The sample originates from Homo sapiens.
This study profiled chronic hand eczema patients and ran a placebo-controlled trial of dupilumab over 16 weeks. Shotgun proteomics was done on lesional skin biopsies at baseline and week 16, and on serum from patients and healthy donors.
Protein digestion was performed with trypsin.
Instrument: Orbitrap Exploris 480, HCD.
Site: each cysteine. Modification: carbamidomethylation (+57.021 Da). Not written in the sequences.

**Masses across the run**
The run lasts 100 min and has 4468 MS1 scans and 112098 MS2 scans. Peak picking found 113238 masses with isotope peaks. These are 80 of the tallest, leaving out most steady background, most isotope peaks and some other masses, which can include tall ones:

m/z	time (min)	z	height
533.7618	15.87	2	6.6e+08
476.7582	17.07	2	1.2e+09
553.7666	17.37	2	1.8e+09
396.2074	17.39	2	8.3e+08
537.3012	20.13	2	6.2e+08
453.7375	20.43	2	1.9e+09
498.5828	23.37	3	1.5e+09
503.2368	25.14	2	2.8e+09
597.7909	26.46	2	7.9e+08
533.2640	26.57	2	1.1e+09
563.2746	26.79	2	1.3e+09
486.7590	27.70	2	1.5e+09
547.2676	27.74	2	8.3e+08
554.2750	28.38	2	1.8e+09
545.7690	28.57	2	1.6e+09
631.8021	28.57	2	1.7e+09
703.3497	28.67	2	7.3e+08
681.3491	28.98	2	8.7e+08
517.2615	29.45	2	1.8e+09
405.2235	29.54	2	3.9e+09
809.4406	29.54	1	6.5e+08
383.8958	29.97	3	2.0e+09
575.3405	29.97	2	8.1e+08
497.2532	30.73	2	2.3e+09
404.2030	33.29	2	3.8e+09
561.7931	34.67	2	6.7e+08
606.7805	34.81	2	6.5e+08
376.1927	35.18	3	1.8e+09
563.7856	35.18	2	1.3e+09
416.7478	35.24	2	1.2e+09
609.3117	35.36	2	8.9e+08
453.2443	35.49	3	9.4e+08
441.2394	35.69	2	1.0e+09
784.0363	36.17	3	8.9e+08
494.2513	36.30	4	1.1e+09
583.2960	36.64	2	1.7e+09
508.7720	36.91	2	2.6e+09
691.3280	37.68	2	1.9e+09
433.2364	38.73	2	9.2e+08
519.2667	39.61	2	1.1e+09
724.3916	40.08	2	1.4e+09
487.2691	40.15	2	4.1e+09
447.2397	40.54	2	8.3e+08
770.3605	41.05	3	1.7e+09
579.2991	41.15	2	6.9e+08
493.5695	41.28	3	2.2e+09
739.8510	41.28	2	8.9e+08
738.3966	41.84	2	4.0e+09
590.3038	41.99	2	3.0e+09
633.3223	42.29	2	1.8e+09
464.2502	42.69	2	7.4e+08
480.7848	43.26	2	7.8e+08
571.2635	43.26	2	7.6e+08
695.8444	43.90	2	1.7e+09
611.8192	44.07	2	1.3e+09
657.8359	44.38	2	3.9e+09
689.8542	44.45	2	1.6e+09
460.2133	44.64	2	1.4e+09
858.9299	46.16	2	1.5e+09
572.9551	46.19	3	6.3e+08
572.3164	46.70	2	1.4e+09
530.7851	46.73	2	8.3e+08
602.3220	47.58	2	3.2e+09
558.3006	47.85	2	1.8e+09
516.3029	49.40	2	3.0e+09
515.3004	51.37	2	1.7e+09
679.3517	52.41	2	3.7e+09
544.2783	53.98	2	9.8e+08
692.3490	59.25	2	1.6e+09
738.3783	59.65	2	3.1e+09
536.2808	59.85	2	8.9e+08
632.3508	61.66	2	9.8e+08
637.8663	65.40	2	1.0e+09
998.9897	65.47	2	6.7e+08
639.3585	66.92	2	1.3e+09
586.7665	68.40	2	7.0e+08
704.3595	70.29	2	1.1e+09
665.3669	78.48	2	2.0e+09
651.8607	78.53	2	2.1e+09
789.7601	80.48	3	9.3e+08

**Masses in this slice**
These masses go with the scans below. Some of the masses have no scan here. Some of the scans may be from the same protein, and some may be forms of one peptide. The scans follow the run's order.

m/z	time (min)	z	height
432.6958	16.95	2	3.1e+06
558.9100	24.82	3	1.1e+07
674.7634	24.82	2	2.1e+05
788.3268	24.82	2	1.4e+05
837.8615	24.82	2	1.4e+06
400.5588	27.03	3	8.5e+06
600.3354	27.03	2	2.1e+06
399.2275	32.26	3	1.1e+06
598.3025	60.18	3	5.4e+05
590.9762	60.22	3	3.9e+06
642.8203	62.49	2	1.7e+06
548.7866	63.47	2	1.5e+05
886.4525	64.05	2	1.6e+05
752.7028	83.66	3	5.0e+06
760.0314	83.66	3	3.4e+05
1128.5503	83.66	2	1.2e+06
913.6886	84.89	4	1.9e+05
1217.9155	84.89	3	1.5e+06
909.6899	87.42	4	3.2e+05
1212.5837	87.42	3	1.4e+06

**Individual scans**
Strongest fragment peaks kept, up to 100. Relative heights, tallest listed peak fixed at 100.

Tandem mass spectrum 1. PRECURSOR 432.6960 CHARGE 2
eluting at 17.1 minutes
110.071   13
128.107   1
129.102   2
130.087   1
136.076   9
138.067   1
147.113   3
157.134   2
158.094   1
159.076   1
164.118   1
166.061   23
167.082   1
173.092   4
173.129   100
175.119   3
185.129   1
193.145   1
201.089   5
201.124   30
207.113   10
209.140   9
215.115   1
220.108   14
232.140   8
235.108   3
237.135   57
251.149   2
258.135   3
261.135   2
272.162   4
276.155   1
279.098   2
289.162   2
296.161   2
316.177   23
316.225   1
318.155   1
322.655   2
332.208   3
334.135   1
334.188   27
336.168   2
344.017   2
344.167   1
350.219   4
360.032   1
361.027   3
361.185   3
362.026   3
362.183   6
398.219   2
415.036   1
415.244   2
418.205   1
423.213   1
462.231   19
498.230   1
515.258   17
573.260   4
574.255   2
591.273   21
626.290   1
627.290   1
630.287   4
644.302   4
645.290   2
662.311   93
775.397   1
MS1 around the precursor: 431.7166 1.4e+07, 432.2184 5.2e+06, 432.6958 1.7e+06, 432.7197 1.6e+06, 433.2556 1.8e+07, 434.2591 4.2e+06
What it could be:
- AYDPENR | 90%
Protein: Desmocollin-3 (DSC3, Q14574) (or a close relative)
Labelled peaks:
immonium Y: 136.076
y1-NH3+: 158.094
y1+: 175.119
a2+: 207.113
b2+: 235.108
y4++: 258.135
y2+: 289.162
y3+: 418.205
y4-NH3+: 498.230
y4+: 515.258
y5+: 630.287

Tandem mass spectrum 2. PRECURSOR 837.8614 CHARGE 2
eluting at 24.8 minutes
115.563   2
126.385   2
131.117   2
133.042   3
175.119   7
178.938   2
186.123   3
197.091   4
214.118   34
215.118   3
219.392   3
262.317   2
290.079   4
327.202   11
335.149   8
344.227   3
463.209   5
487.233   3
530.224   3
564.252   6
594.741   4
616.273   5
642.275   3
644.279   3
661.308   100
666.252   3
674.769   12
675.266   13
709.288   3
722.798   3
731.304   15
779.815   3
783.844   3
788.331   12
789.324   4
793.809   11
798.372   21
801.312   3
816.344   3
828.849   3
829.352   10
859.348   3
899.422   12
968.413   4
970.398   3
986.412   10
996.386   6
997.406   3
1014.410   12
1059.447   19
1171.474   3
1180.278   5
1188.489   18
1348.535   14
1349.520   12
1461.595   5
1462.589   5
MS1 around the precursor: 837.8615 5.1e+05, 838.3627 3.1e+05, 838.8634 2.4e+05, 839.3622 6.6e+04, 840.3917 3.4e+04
What it could be:
- VNLCECTHPTQCR | 99%
Protein: Desmocollin-3 (DSC3, Q14574)
Labelled peaks:
immonium C(cam): 133.042
y1+: 175.119
a2+: 186.123
b2-NH3+: 197.091
b2+: 214.118
int. CE: 290.079
b3+: 327.202
y2+: 335.149
y3+: 463.209
b4+: 487.233
y8++: 530.224
y4+: 564.252
y9++: 594.741
b5+: 616.273
y5-NH3+: 644.279
y5+: 661.308
y10-NH3++: 666.252
y10++: 674.769
y10++ 13C: 675.266
y11-NH3++: 722.798
y11++: 731.304
y12-NH3++: 779.815
y12++: 788.331
y6+: 798.372
precursor-H2O++: 828.849
precursor-NH3++: 829.352
b7-H2O+: 859.348
y7+: 899.422
a8+: 986.412
b8+: 1014.410
y8+: 1059.447
y9-NH3+: 1171.474
y9+: 1188.489
y10+: 1348.535
y11+: 1461.595
y11+ 13C: 1462.589

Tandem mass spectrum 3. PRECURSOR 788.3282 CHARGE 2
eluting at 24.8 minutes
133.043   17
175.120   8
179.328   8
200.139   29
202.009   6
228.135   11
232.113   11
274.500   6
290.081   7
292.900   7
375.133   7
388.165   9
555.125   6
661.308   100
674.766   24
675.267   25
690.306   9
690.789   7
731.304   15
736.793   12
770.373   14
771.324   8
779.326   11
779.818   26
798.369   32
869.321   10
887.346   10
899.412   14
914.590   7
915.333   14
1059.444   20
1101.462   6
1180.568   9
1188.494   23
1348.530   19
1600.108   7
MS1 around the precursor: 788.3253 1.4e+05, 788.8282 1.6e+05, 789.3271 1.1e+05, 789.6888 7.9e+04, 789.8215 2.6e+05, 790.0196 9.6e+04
Relative to scan 2, the neutral mass is about 99.07 Da lighter. The two peak together, so the shorter may have broken off the longer in the ion source. Recurring here: that scan's y5+, y6+, y7+, y8+, y9+, y10+, y10++ and y11++. Shifted by that mass: that scan's b3+ to 228.135 (b2+ here), b4+ to 388.165 (b3+ here), b8+ to 915.333 (b7+ here).
What it could be:
- NLCECTHPTQCR | 99%
Protein: Desmocollin-3 (DSC3, Q14574)
Labelled peaks:
immonium C(cam): 133.043
y1+: 175.120
a2+: 200.139
b2+: 228.135
int. CE: 290.081
b3+: 388.165
y5+: 661.308
y10++: 674.766
y10++ 13C: 675.267
y11++: 731.304
precursor-H2O++: 779.326
precursor-NH3++: 779.818
y6+: 798.369
a7+: 887.346
y7+: 899.412
b7+: 915.333
y8+: 1059.444
y9+: 1188.494
y10+: 1348.530

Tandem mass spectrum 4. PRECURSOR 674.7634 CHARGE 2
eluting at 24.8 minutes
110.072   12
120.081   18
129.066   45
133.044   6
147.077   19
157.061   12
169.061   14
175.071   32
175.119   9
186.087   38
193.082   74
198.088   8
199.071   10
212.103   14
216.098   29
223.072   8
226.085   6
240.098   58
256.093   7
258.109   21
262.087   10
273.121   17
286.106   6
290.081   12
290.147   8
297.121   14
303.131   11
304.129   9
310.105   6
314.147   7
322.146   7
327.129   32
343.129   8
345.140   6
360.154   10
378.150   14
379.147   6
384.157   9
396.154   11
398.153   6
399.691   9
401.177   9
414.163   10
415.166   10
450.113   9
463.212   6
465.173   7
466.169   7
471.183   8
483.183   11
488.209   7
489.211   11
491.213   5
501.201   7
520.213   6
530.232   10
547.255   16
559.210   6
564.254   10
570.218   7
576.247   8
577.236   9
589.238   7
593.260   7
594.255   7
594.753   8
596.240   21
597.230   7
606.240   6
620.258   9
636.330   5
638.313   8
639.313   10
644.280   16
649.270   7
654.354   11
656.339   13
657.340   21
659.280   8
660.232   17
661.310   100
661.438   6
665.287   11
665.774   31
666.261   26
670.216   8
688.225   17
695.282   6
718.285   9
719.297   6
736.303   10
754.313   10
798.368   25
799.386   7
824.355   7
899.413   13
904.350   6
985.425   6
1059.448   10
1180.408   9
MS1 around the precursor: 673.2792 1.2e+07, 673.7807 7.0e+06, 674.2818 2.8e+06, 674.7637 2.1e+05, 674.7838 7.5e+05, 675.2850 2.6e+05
Against scan 3, this peptide measures about 227.13 Da lighter. The two peak together, so the shorter may have broken off the longer in the ion source. The peaks in common include that scan's y1+, y5+, y6+, y7+ and y8+.
What it could be:
- CECTHPTQCR | 99%
Protein: Desmocollin-3 (DSC3, Q14574)
Labelled peaks:
immonium H: 110.072
a1+: 133.044
y1+: 175.119
a2+: 262.087
b2+: 290.081
y5-H2O++: 322.146
y6++: 399.691
b3+: 450.113
y3+: 463.212
y8++: 530.232
y4+: 564.254
y9++: 594.753
y5-NH3+: 644.280
y5+: 661.310
precursor-NH3++: 666.261
b5-H2O+: 670.216
b5+: 688.225
y6+: 798.368
y7+: 899.413
y8+: 1059.448

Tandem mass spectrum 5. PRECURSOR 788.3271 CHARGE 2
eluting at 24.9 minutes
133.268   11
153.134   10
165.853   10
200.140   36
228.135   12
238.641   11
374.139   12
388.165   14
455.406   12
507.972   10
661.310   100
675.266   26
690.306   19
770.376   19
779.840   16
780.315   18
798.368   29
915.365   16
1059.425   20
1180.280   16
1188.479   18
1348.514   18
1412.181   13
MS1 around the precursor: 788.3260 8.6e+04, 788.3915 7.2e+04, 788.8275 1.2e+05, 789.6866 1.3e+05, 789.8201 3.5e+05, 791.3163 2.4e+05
Same precursor as scan 3 and at about the same time. The peaks in common include scan 3's b2+, b3+, y5+, y6+, y8+, y9+ and y10+.
What it could be:
- NLCECTHPTQCR | 90%
Protein: Desmocollin-3 (DSC3, Q14574)
Labelled peaks:
a2+: 200.140
b2+: 228.135
b3+: 388.165
y5+: 661.310
y6+: 798.368
y8+: 1059.425
y9+: 1188.479
y10+: 1348.514

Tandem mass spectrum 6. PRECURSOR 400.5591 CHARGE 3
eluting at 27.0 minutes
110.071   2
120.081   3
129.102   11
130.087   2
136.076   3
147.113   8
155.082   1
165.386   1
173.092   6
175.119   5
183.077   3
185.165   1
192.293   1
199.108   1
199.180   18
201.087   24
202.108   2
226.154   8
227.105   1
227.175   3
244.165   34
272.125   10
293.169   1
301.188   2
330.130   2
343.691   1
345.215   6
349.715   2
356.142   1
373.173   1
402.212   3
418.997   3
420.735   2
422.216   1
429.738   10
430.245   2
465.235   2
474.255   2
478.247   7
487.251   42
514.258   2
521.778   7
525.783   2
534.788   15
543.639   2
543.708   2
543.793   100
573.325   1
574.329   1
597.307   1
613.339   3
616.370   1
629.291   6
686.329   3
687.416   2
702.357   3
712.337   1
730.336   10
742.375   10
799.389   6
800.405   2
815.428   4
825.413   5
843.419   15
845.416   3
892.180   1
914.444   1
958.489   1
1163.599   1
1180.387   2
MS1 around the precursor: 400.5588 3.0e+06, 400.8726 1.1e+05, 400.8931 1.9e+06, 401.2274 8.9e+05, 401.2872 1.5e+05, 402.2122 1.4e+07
What it could be:
- ILDREVETPK | 99%
Protein: Desmocollin-3 (DSC3, Q14574)
Labelled peaks:
y1-H2O+: 129.102
y1-NH3+: 130.087
y1+: 147.113
int. TP: 199.108
a2+: 199.180
y2-H2O+: 226.154
b2+: 227.175
y2+: 244.165
y3+: 345.215
y7-H2O++: 420.735
y7++: 429.738
y4+: 474.255
y8-H2O++: 478.247
y8++: 487.251
int. LDRE: 514.258
y9-H2O++: 534.788
y9++: 543.793
y5+: 573.325

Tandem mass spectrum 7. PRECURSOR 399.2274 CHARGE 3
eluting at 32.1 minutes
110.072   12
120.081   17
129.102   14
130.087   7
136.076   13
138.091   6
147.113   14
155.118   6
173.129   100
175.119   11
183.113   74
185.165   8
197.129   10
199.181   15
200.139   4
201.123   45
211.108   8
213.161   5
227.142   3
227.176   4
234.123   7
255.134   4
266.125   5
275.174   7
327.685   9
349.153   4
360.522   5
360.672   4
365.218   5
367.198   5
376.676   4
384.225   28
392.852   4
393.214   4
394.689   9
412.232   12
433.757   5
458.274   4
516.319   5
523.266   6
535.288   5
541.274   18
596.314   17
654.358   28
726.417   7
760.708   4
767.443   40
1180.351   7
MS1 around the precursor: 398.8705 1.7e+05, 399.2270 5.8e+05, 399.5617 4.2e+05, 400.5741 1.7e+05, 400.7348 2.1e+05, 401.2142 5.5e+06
What it could be:
- EVTVLLEHQK | 99%
Protein: Desmocollin-3 (DSC3, Q14574)
Labelled peaks:
immonium H: 110.072
y1-H2O+: 129.102
y1-NH3+: 130.087
y2++: 138.091
y1+: 147.113
a2+: 201.123
b2-H2O+: 211.108
y2+: 275.174
y5++: 327.685
y6++: 384.225
y3+: 412.232
y7++: 433.757
y4-H2O+: 523.266
y4+: 541.274
y5+: 654.358
y6+: 767.443

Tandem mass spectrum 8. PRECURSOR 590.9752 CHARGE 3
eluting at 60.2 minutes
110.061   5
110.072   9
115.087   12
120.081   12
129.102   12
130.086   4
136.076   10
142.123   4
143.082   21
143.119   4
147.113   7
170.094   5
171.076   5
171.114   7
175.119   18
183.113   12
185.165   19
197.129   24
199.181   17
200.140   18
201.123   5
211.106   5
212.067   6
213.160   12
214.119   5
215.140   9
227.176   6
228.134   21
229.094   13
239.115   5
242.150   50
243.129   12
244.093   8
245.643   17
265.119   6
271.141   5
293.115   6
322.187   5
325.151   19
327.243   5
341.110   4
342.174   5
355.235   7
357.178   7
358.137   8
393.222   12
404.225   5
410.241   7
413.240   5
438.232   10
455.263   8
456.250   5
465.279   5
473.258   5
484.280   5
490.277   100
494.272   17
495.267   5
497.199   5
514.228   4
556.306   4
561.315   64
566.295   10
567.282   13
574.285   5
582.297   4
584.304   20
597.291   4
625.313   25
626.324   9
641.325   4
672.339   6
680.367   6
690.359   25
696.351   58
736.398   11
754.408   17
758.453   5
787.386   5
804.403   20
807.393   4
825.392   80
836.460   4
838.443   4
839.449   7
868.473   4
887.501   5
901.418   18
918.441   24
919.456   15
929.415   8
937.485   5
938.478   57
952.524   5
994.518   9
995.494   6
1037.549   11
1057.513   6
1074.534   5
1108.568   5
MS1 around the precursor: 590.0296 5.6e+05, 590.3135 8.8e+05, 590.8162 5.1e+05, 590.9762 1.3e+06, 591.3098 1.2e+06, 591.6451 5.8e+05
What it could be:
- QVNLEIGVNNEAPFAR | 99%
Protein: Desmocollin-3 (DSC3, Q14574)
Labelled peaks:
immonium F: 120.081
y1+: 175.119
a2+: 200.140
b2-NH3+: 211.106
b2+: 228.134
y4++: 245.643
int. GVN: 271.141
b3-NH3+: 325.151
b3+: 342.174
int. NLE: 357.178
int. NNE: 358.137
y3+: 393.222
int. LEIG: 413.240
b4-NH3+: 438.232
b4+: 455.263
y4-NH3+: 473.258
y4+: 490.277
a5+: 556.306
y5+: 561.315
b5-H2O+: 566.295
b5-NH3+: 567.282
b5+: 584.304
y6-H2O+: 672.339
b6-NH3+: 680.367
y6+: 690.359
b7-H2O+: 736.398
b7+: 754.408
y7+: 804.403
b8-NH3+: 836.460
y8-NH3+: 901.418
y8+: 918.441
y10-NH3+: 1057.513
y10+: 1074.534
Likely also present: AAVLEAMTAFR [z=2] - b2+ 143.082, b3+ 242.150, y2+ 322.187, b4+ 355.235, b5+ 484.280, y4+ 494.272, y5+ 625.313, y6+ 696.351, y7+ 825.392, y8+ 938.478, y9+ 1037.549

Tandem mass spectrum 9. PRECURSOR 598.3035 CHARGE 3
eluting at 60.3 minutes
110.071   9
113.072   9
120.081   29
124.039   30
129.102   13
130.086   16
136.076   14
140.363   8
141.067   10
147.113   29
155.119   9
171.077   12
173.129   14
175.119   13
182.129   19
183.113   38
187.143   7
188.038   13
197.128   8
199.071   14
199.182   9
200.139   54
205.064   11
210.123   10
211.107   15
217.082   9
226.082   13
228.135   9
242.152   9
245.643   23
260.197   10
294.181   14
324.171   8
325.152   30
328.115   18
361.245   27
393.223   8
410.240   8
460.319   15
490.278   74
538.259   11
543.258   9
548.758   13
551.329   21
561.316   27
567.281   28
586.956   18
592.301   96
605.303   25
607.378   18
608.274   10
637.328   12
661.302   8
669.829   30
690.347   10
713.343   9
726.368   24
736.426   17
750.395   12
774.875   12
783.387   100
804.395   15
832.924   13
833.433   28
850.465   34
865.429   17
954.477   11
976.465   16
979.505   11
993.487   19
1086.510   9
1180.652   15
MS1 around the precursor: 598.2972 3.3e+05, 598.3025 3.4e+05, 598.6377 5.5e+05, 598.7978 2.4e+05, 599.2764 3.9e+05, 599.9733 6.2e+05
What it could be: unidentified

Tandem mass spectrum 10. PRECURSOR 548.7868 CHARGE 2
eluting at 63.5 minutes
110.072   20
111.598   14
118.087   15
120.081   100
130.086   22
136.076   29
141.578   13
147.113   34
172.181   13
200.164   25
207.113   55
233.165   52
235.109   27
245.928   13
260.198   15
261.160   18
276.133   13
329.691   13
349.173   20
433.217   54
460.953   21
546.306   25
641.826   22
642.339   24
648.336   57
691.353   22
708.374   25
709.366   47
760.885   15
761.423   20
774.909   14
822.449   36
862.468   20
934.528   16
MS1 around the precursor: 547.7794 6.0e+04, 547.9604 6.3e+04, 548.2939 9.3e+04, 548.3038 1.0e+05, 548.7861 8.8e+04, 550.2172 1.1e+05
What it could be:
- SFTIWLSDK | 99%
Protein: Desmocollin-3 (DSC3, Q14574)
Labelled peaks:
immonium F: 120.081
y1-NH3+: 130.086
y1+: 147.113
a2+: 207.113
b2+: 235.109
y3+: 349.173
y5+: 648.336
y6+: 761.423
y7+: 862.468

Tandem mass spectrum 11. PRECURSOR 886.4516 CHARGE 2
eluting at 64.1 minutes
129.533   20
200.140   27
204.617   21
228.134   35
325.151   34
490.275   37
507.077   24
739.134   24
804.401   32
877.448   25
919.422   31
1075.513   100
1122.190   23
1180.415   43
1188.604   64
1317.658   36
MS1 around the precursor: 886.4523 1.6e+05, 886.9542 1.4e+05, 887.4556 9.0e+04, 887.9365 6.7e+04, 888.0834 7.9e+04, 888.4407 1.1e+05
Against scan 8, this peptide measures about 0.98 Da heavier. The peaks in common include scan 8's b2+, y4+ and y7+. Shifted by that mass: that scan's y8+ to 919.422, y10+ to 1075.513.
What it could be:
- QVNLEIGVN(deam)NEAPFAR | 85%
Protein: Desmocollin-3 (DSC3, Q14574)
Labelled peaks:
a2+: 200.140
b2+: 228.134
b3-NH3+: 325.151
y4+: 490.275
y7+: 804.401
precursor-H2O++: 877.448
y8+: 919.422
y10+: 1075.513
y11+: 1188.604
y12+: 1317.658

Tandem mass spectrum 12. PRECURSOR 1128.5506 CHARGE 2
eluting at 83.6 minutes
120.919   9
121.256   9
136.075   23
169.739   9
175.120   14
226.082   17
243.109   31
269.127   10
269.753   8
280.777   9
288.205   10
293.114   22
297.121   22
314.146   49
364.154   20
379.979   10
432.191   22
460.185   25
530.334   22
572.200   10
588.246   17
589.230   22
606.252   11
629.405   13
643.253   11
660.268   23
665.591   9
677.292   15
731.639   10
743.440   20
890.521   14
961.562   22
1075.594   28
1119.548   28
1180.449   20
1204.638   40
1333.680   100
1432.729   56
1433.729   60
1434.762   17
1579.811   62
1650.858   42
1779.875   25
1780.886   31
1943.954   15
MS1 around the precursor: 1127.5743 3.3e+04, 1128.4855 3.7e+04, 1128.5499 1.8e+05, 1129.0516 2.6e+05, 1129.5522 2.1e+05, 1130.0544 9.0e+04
What it could be:
- QNAYEAFVEENAFNVEILR | 99%
Protein: Desmocollin-3 (DSC3, Q14574)
Labelled peaks:
immonium Y: 136.075
y1+: 175.120
b2-NH3+: 226.082
b2+: 243.109
y2+: 288.205
int. YE: 293.114
b3-NH3+: 297.121
b3+: 314.146
int. AYE: 364.154
b4-NH3+: 460.185
y4+: 530.334
b5-H2O+: 588.246
b5-NH3+: 589.230
b5+: 606.252
y5+: 629.405
b6-NH3+: 660.268
b6+: 677.292
y6+: 743.440
y7+: 890.521
y8+: 961.562
y9+: 1075.594
precursor-H2O++: 1119.548
y10+: 1204.638
y11+: 1333.680
y12+: 1432.729
y12+ 13C: 1433.729
y13+: 1579.811
y14+: 1650.858
y15+: 1779.875
y15+ 13C: 1780.886

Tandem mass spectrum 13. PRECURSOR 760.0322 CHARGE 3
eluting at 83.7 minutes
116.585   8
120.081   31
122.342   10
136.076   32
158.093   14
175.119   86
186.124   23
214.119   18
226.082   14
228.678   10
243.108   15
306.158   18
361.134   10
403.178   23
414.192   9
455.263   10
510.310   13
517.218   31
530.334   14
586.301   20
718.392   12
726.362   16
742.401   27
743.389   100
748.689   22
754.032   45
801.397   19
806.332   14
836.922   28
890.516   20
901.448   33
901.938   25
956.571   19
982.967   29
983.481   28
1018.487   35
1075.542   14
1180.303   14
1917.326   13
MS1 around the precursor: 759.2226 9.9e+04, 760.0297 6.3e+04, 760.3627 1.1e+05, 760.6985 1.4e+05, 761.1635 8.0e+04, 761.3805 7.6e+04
What it could be:
- QNAYEAFVEENAFNVEILR and a sodium ion in place of a proton (+21.982 Da), position not fixed by the fragments | 40%
Protein: Desmocollin-3 (DSC3, Q14574), if the peptide is right
Labelled peaks:
immonium F: 120.081
immonium Y: 136.076
y1-NH3+: 158.093
y1+: 175.119
int. NV-CO: 186.124
int. NV: 214.119
b2-NH3+: 226.082
b2+: 243.108
y4+: 530.334
precursor-H2O+++: 754.032
y13++: 801.397
b7-H2O+: 806.332
y14++: 836.922
y7+: 890.516
y15++: 901.448
y16++: 982.967
y17++: 1018.487

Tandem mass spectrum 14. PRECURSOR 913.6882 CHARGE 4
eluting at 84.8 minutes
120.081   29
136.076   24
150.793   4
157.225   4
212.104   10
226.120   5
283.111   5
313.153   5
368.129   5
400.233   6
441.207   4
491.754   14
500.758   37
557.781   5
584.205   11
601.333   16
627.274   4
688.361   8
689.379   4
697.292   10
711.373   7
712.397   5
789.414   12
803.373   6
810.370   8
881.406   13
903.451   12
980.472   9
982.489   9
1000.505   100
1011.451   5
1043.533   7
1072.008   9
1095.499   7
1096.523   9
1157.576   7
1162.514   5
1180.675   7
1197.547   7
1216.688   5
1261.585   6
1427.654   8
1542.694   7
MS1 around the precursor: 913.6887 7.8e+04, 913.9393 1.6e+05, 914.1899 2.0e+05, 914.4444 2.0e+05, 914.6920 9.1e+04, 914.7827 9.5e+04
What it could be:
- M(ox)GYTDILAVDPDEPVHGAPFYFSLPNTSPEISR | 90%
Protein: Desmocollin-3 (DSC3, Q14574)
Labelled peaks:
immonium F: 120.081
immonium Y: 136.076
int. PN: 212.104
int. GAP: 226.120
int. PNT: 313.153
b3+: 368.129
y9-H2O++: 491.754
y9++: 500.758
b5+: 584.205
y5+: 601.333
y6+: 688.361
b6+: 697.292
y7+: 789.414
b7+: 810.370
b8+: 881.406
y8+: 903.451
b9+: 980.472
y9-H2O+: 982.489
y9+: 1000.505
b10+: 1095.499

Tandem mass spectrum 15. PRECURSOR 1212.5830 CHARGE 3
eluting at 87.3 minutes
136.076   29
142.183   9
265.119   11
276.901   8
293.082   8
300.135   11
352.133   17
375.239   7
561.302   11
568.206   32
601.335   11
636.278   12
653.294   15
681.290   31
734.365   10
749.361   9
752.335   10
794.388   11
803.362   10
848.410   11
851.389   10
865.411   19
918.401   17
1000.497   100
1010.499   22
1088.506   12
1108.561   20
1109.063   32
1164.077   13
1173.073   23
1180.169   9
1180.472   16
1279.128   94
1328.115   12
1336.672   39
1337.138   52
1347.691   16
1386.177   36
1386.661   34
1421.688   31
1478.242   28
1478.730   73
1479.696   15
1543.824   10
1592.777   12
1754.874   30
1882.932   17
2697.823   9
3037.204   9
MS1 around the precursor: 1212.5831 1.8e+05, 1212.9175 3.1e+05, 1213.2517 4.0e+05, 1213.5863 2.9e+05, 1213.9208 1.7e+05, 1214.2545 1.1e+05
Relative to scan 14, the neutral mass is about 16.00 Da lighter. Shared peaks include that scan's y5+ and y9+. Shifted by that mass: that scan's b3+ to 352.133, b5+ to 568.206, b6+ to 681.290, b7+ to 794.388, b8+ to 865.411.
What it could be:
- MGYTDILAVDPDEPVHGAPFYFSLPNTSPEISR | 90%
Protein: Desmocollin-3 (DSC3, Q14574)
Labelled peaks:
immonium Y: 136.076
int. YT: 265.119
b3+: 352.133
y3+: 375.239
b5+: 568.206
y5+: 601.335
a6+: 653.294
b6+: 681.290
b7+: 794.388
b8+: 865.411
y9+: 1000.497
y18++: 1010.499
y20++: 1108.561
y20++ 13C: 1109.063
y21-H2O++: 1164.077
y21++: 1173.073
y23++: 1279.128
y24-NH3++: 1328.115
y12+: 1347.691
y25++: 1386.177
y26++: 1421.688
y27++: 1478.242
y15+: 1754.874
y17+: 1882.932

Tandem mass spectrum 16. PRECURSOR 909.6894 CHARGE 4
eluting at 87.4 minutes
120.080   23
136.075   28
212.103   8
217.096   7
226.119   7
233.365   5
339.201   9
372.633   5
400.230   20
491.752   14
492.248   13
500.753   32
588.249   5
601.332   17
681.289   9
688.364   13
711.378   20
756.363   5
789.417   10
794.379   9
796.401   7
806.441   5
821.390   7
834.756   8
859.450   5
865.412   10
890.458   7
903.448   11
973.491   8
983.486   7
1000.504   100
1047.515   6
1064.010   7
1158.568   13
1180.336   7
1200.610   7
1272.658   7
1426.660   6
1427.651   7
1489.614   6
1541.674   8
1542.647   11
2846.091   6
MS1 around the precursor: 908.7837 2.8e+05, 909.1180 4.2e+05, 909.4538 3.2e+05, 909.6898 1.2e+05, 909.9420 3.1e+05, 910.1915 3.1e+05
The same neutral mass as scan 15, at another charge and at about the same time. Shared peaks include scan 15's b6+, b7+, b8+, y5+ and y9+.
What it could be:
- MGYTDILAVDPDEPVHGAPFYFSLPNTSPEISR | 90%
Protein: Desmocollin-3 (DSC3, Q14574)
Labelled peaks:
immonium F: 120.080
immonium Y: 136.075
int. PN: 212.103
int. GAP: 226.119
y9-H2O++: 491.752
y9-NH3++: 492.248
y9++: 500.753
y5+: 601.332
b6+: 681.289
y6+: 688.364
y7+: 789.417
b7+: 794.379
b8+: 865.412
y8+: 903.448
y9-NH3+: 983.486
y9+: 1000.504
b11-H2O+: 1158.568
y11+: 1200.610

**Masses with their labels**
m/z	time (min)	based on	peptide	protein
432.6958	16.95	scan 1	AYDPENR	DSC3 (or a close relative)
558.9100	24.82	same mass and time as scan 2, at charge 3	VNLCECTHPTQCR	DSC3
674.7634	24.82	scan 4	CECTHPTQCR	DSC3
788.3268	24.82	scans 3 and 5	NLCECTHPTQCR	DSC3
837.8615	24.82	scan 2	VNLCECTHPTQCR	DSC3
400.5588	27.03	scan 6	ILDREVETPK	DSC3
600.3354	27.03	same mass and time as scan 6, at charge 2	ILDREVETPK	DSC3
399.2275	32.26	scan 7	EVTVLLEHQK	DSC3
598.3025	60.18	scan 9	unknown	-
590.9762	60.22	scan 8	QVNLEIGVNNEAPFAR	DSC3
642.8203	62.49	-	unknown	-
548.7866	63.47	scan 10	SFTIWLSDK	DSC3
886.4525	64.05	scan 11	QVNLEIGVN(deam)NEAPFAR	DSC3
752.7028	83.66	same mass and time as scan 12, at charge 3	QNAYEAFVEENAFNVEILR	DSC3
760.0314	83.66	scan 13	QNAYEAFVEENAFNVEILR and a sodium ion in place of a proton (+21.982 Da), position not fixed by the fragments (only a guess)	DSC3, if the peptide is right
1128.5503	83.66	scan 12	QNAYEAFVEENAFNVEILR	DSC3
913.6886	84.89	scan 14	M(ox)GYTDILAVDPDEPVHGAPFYFSLPNTSPEISR	DSC3
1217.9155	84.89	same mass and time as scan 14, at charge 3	M(ox)GYTDILAVDPDEPVHGAPFYFSLPNTSPEISR	DSC3
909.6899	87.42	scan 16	MGYTDILAVDPDEPVHGAPFYFSLPNTSPEISR	DSC3
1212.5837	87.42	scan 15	MGYTDILAVDPDEPVHGAPFYFSLPNTSPEISR	DSC3

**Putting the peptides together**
- Scans 1, 2, 3, 4, 5, 6, 7, 8, 10, 11, 12, 14, 15 and 16: 10 peptides of Desmocollin-3 (DSC3, Q14574). These scans cover residues 93-101, 108-117, 357-375, 430-445, 495-501, 532-541, 589-621 and 666-678 of its 896 residues. 1 of the peptides could also come from a close relative. Scan 13 may belong here too.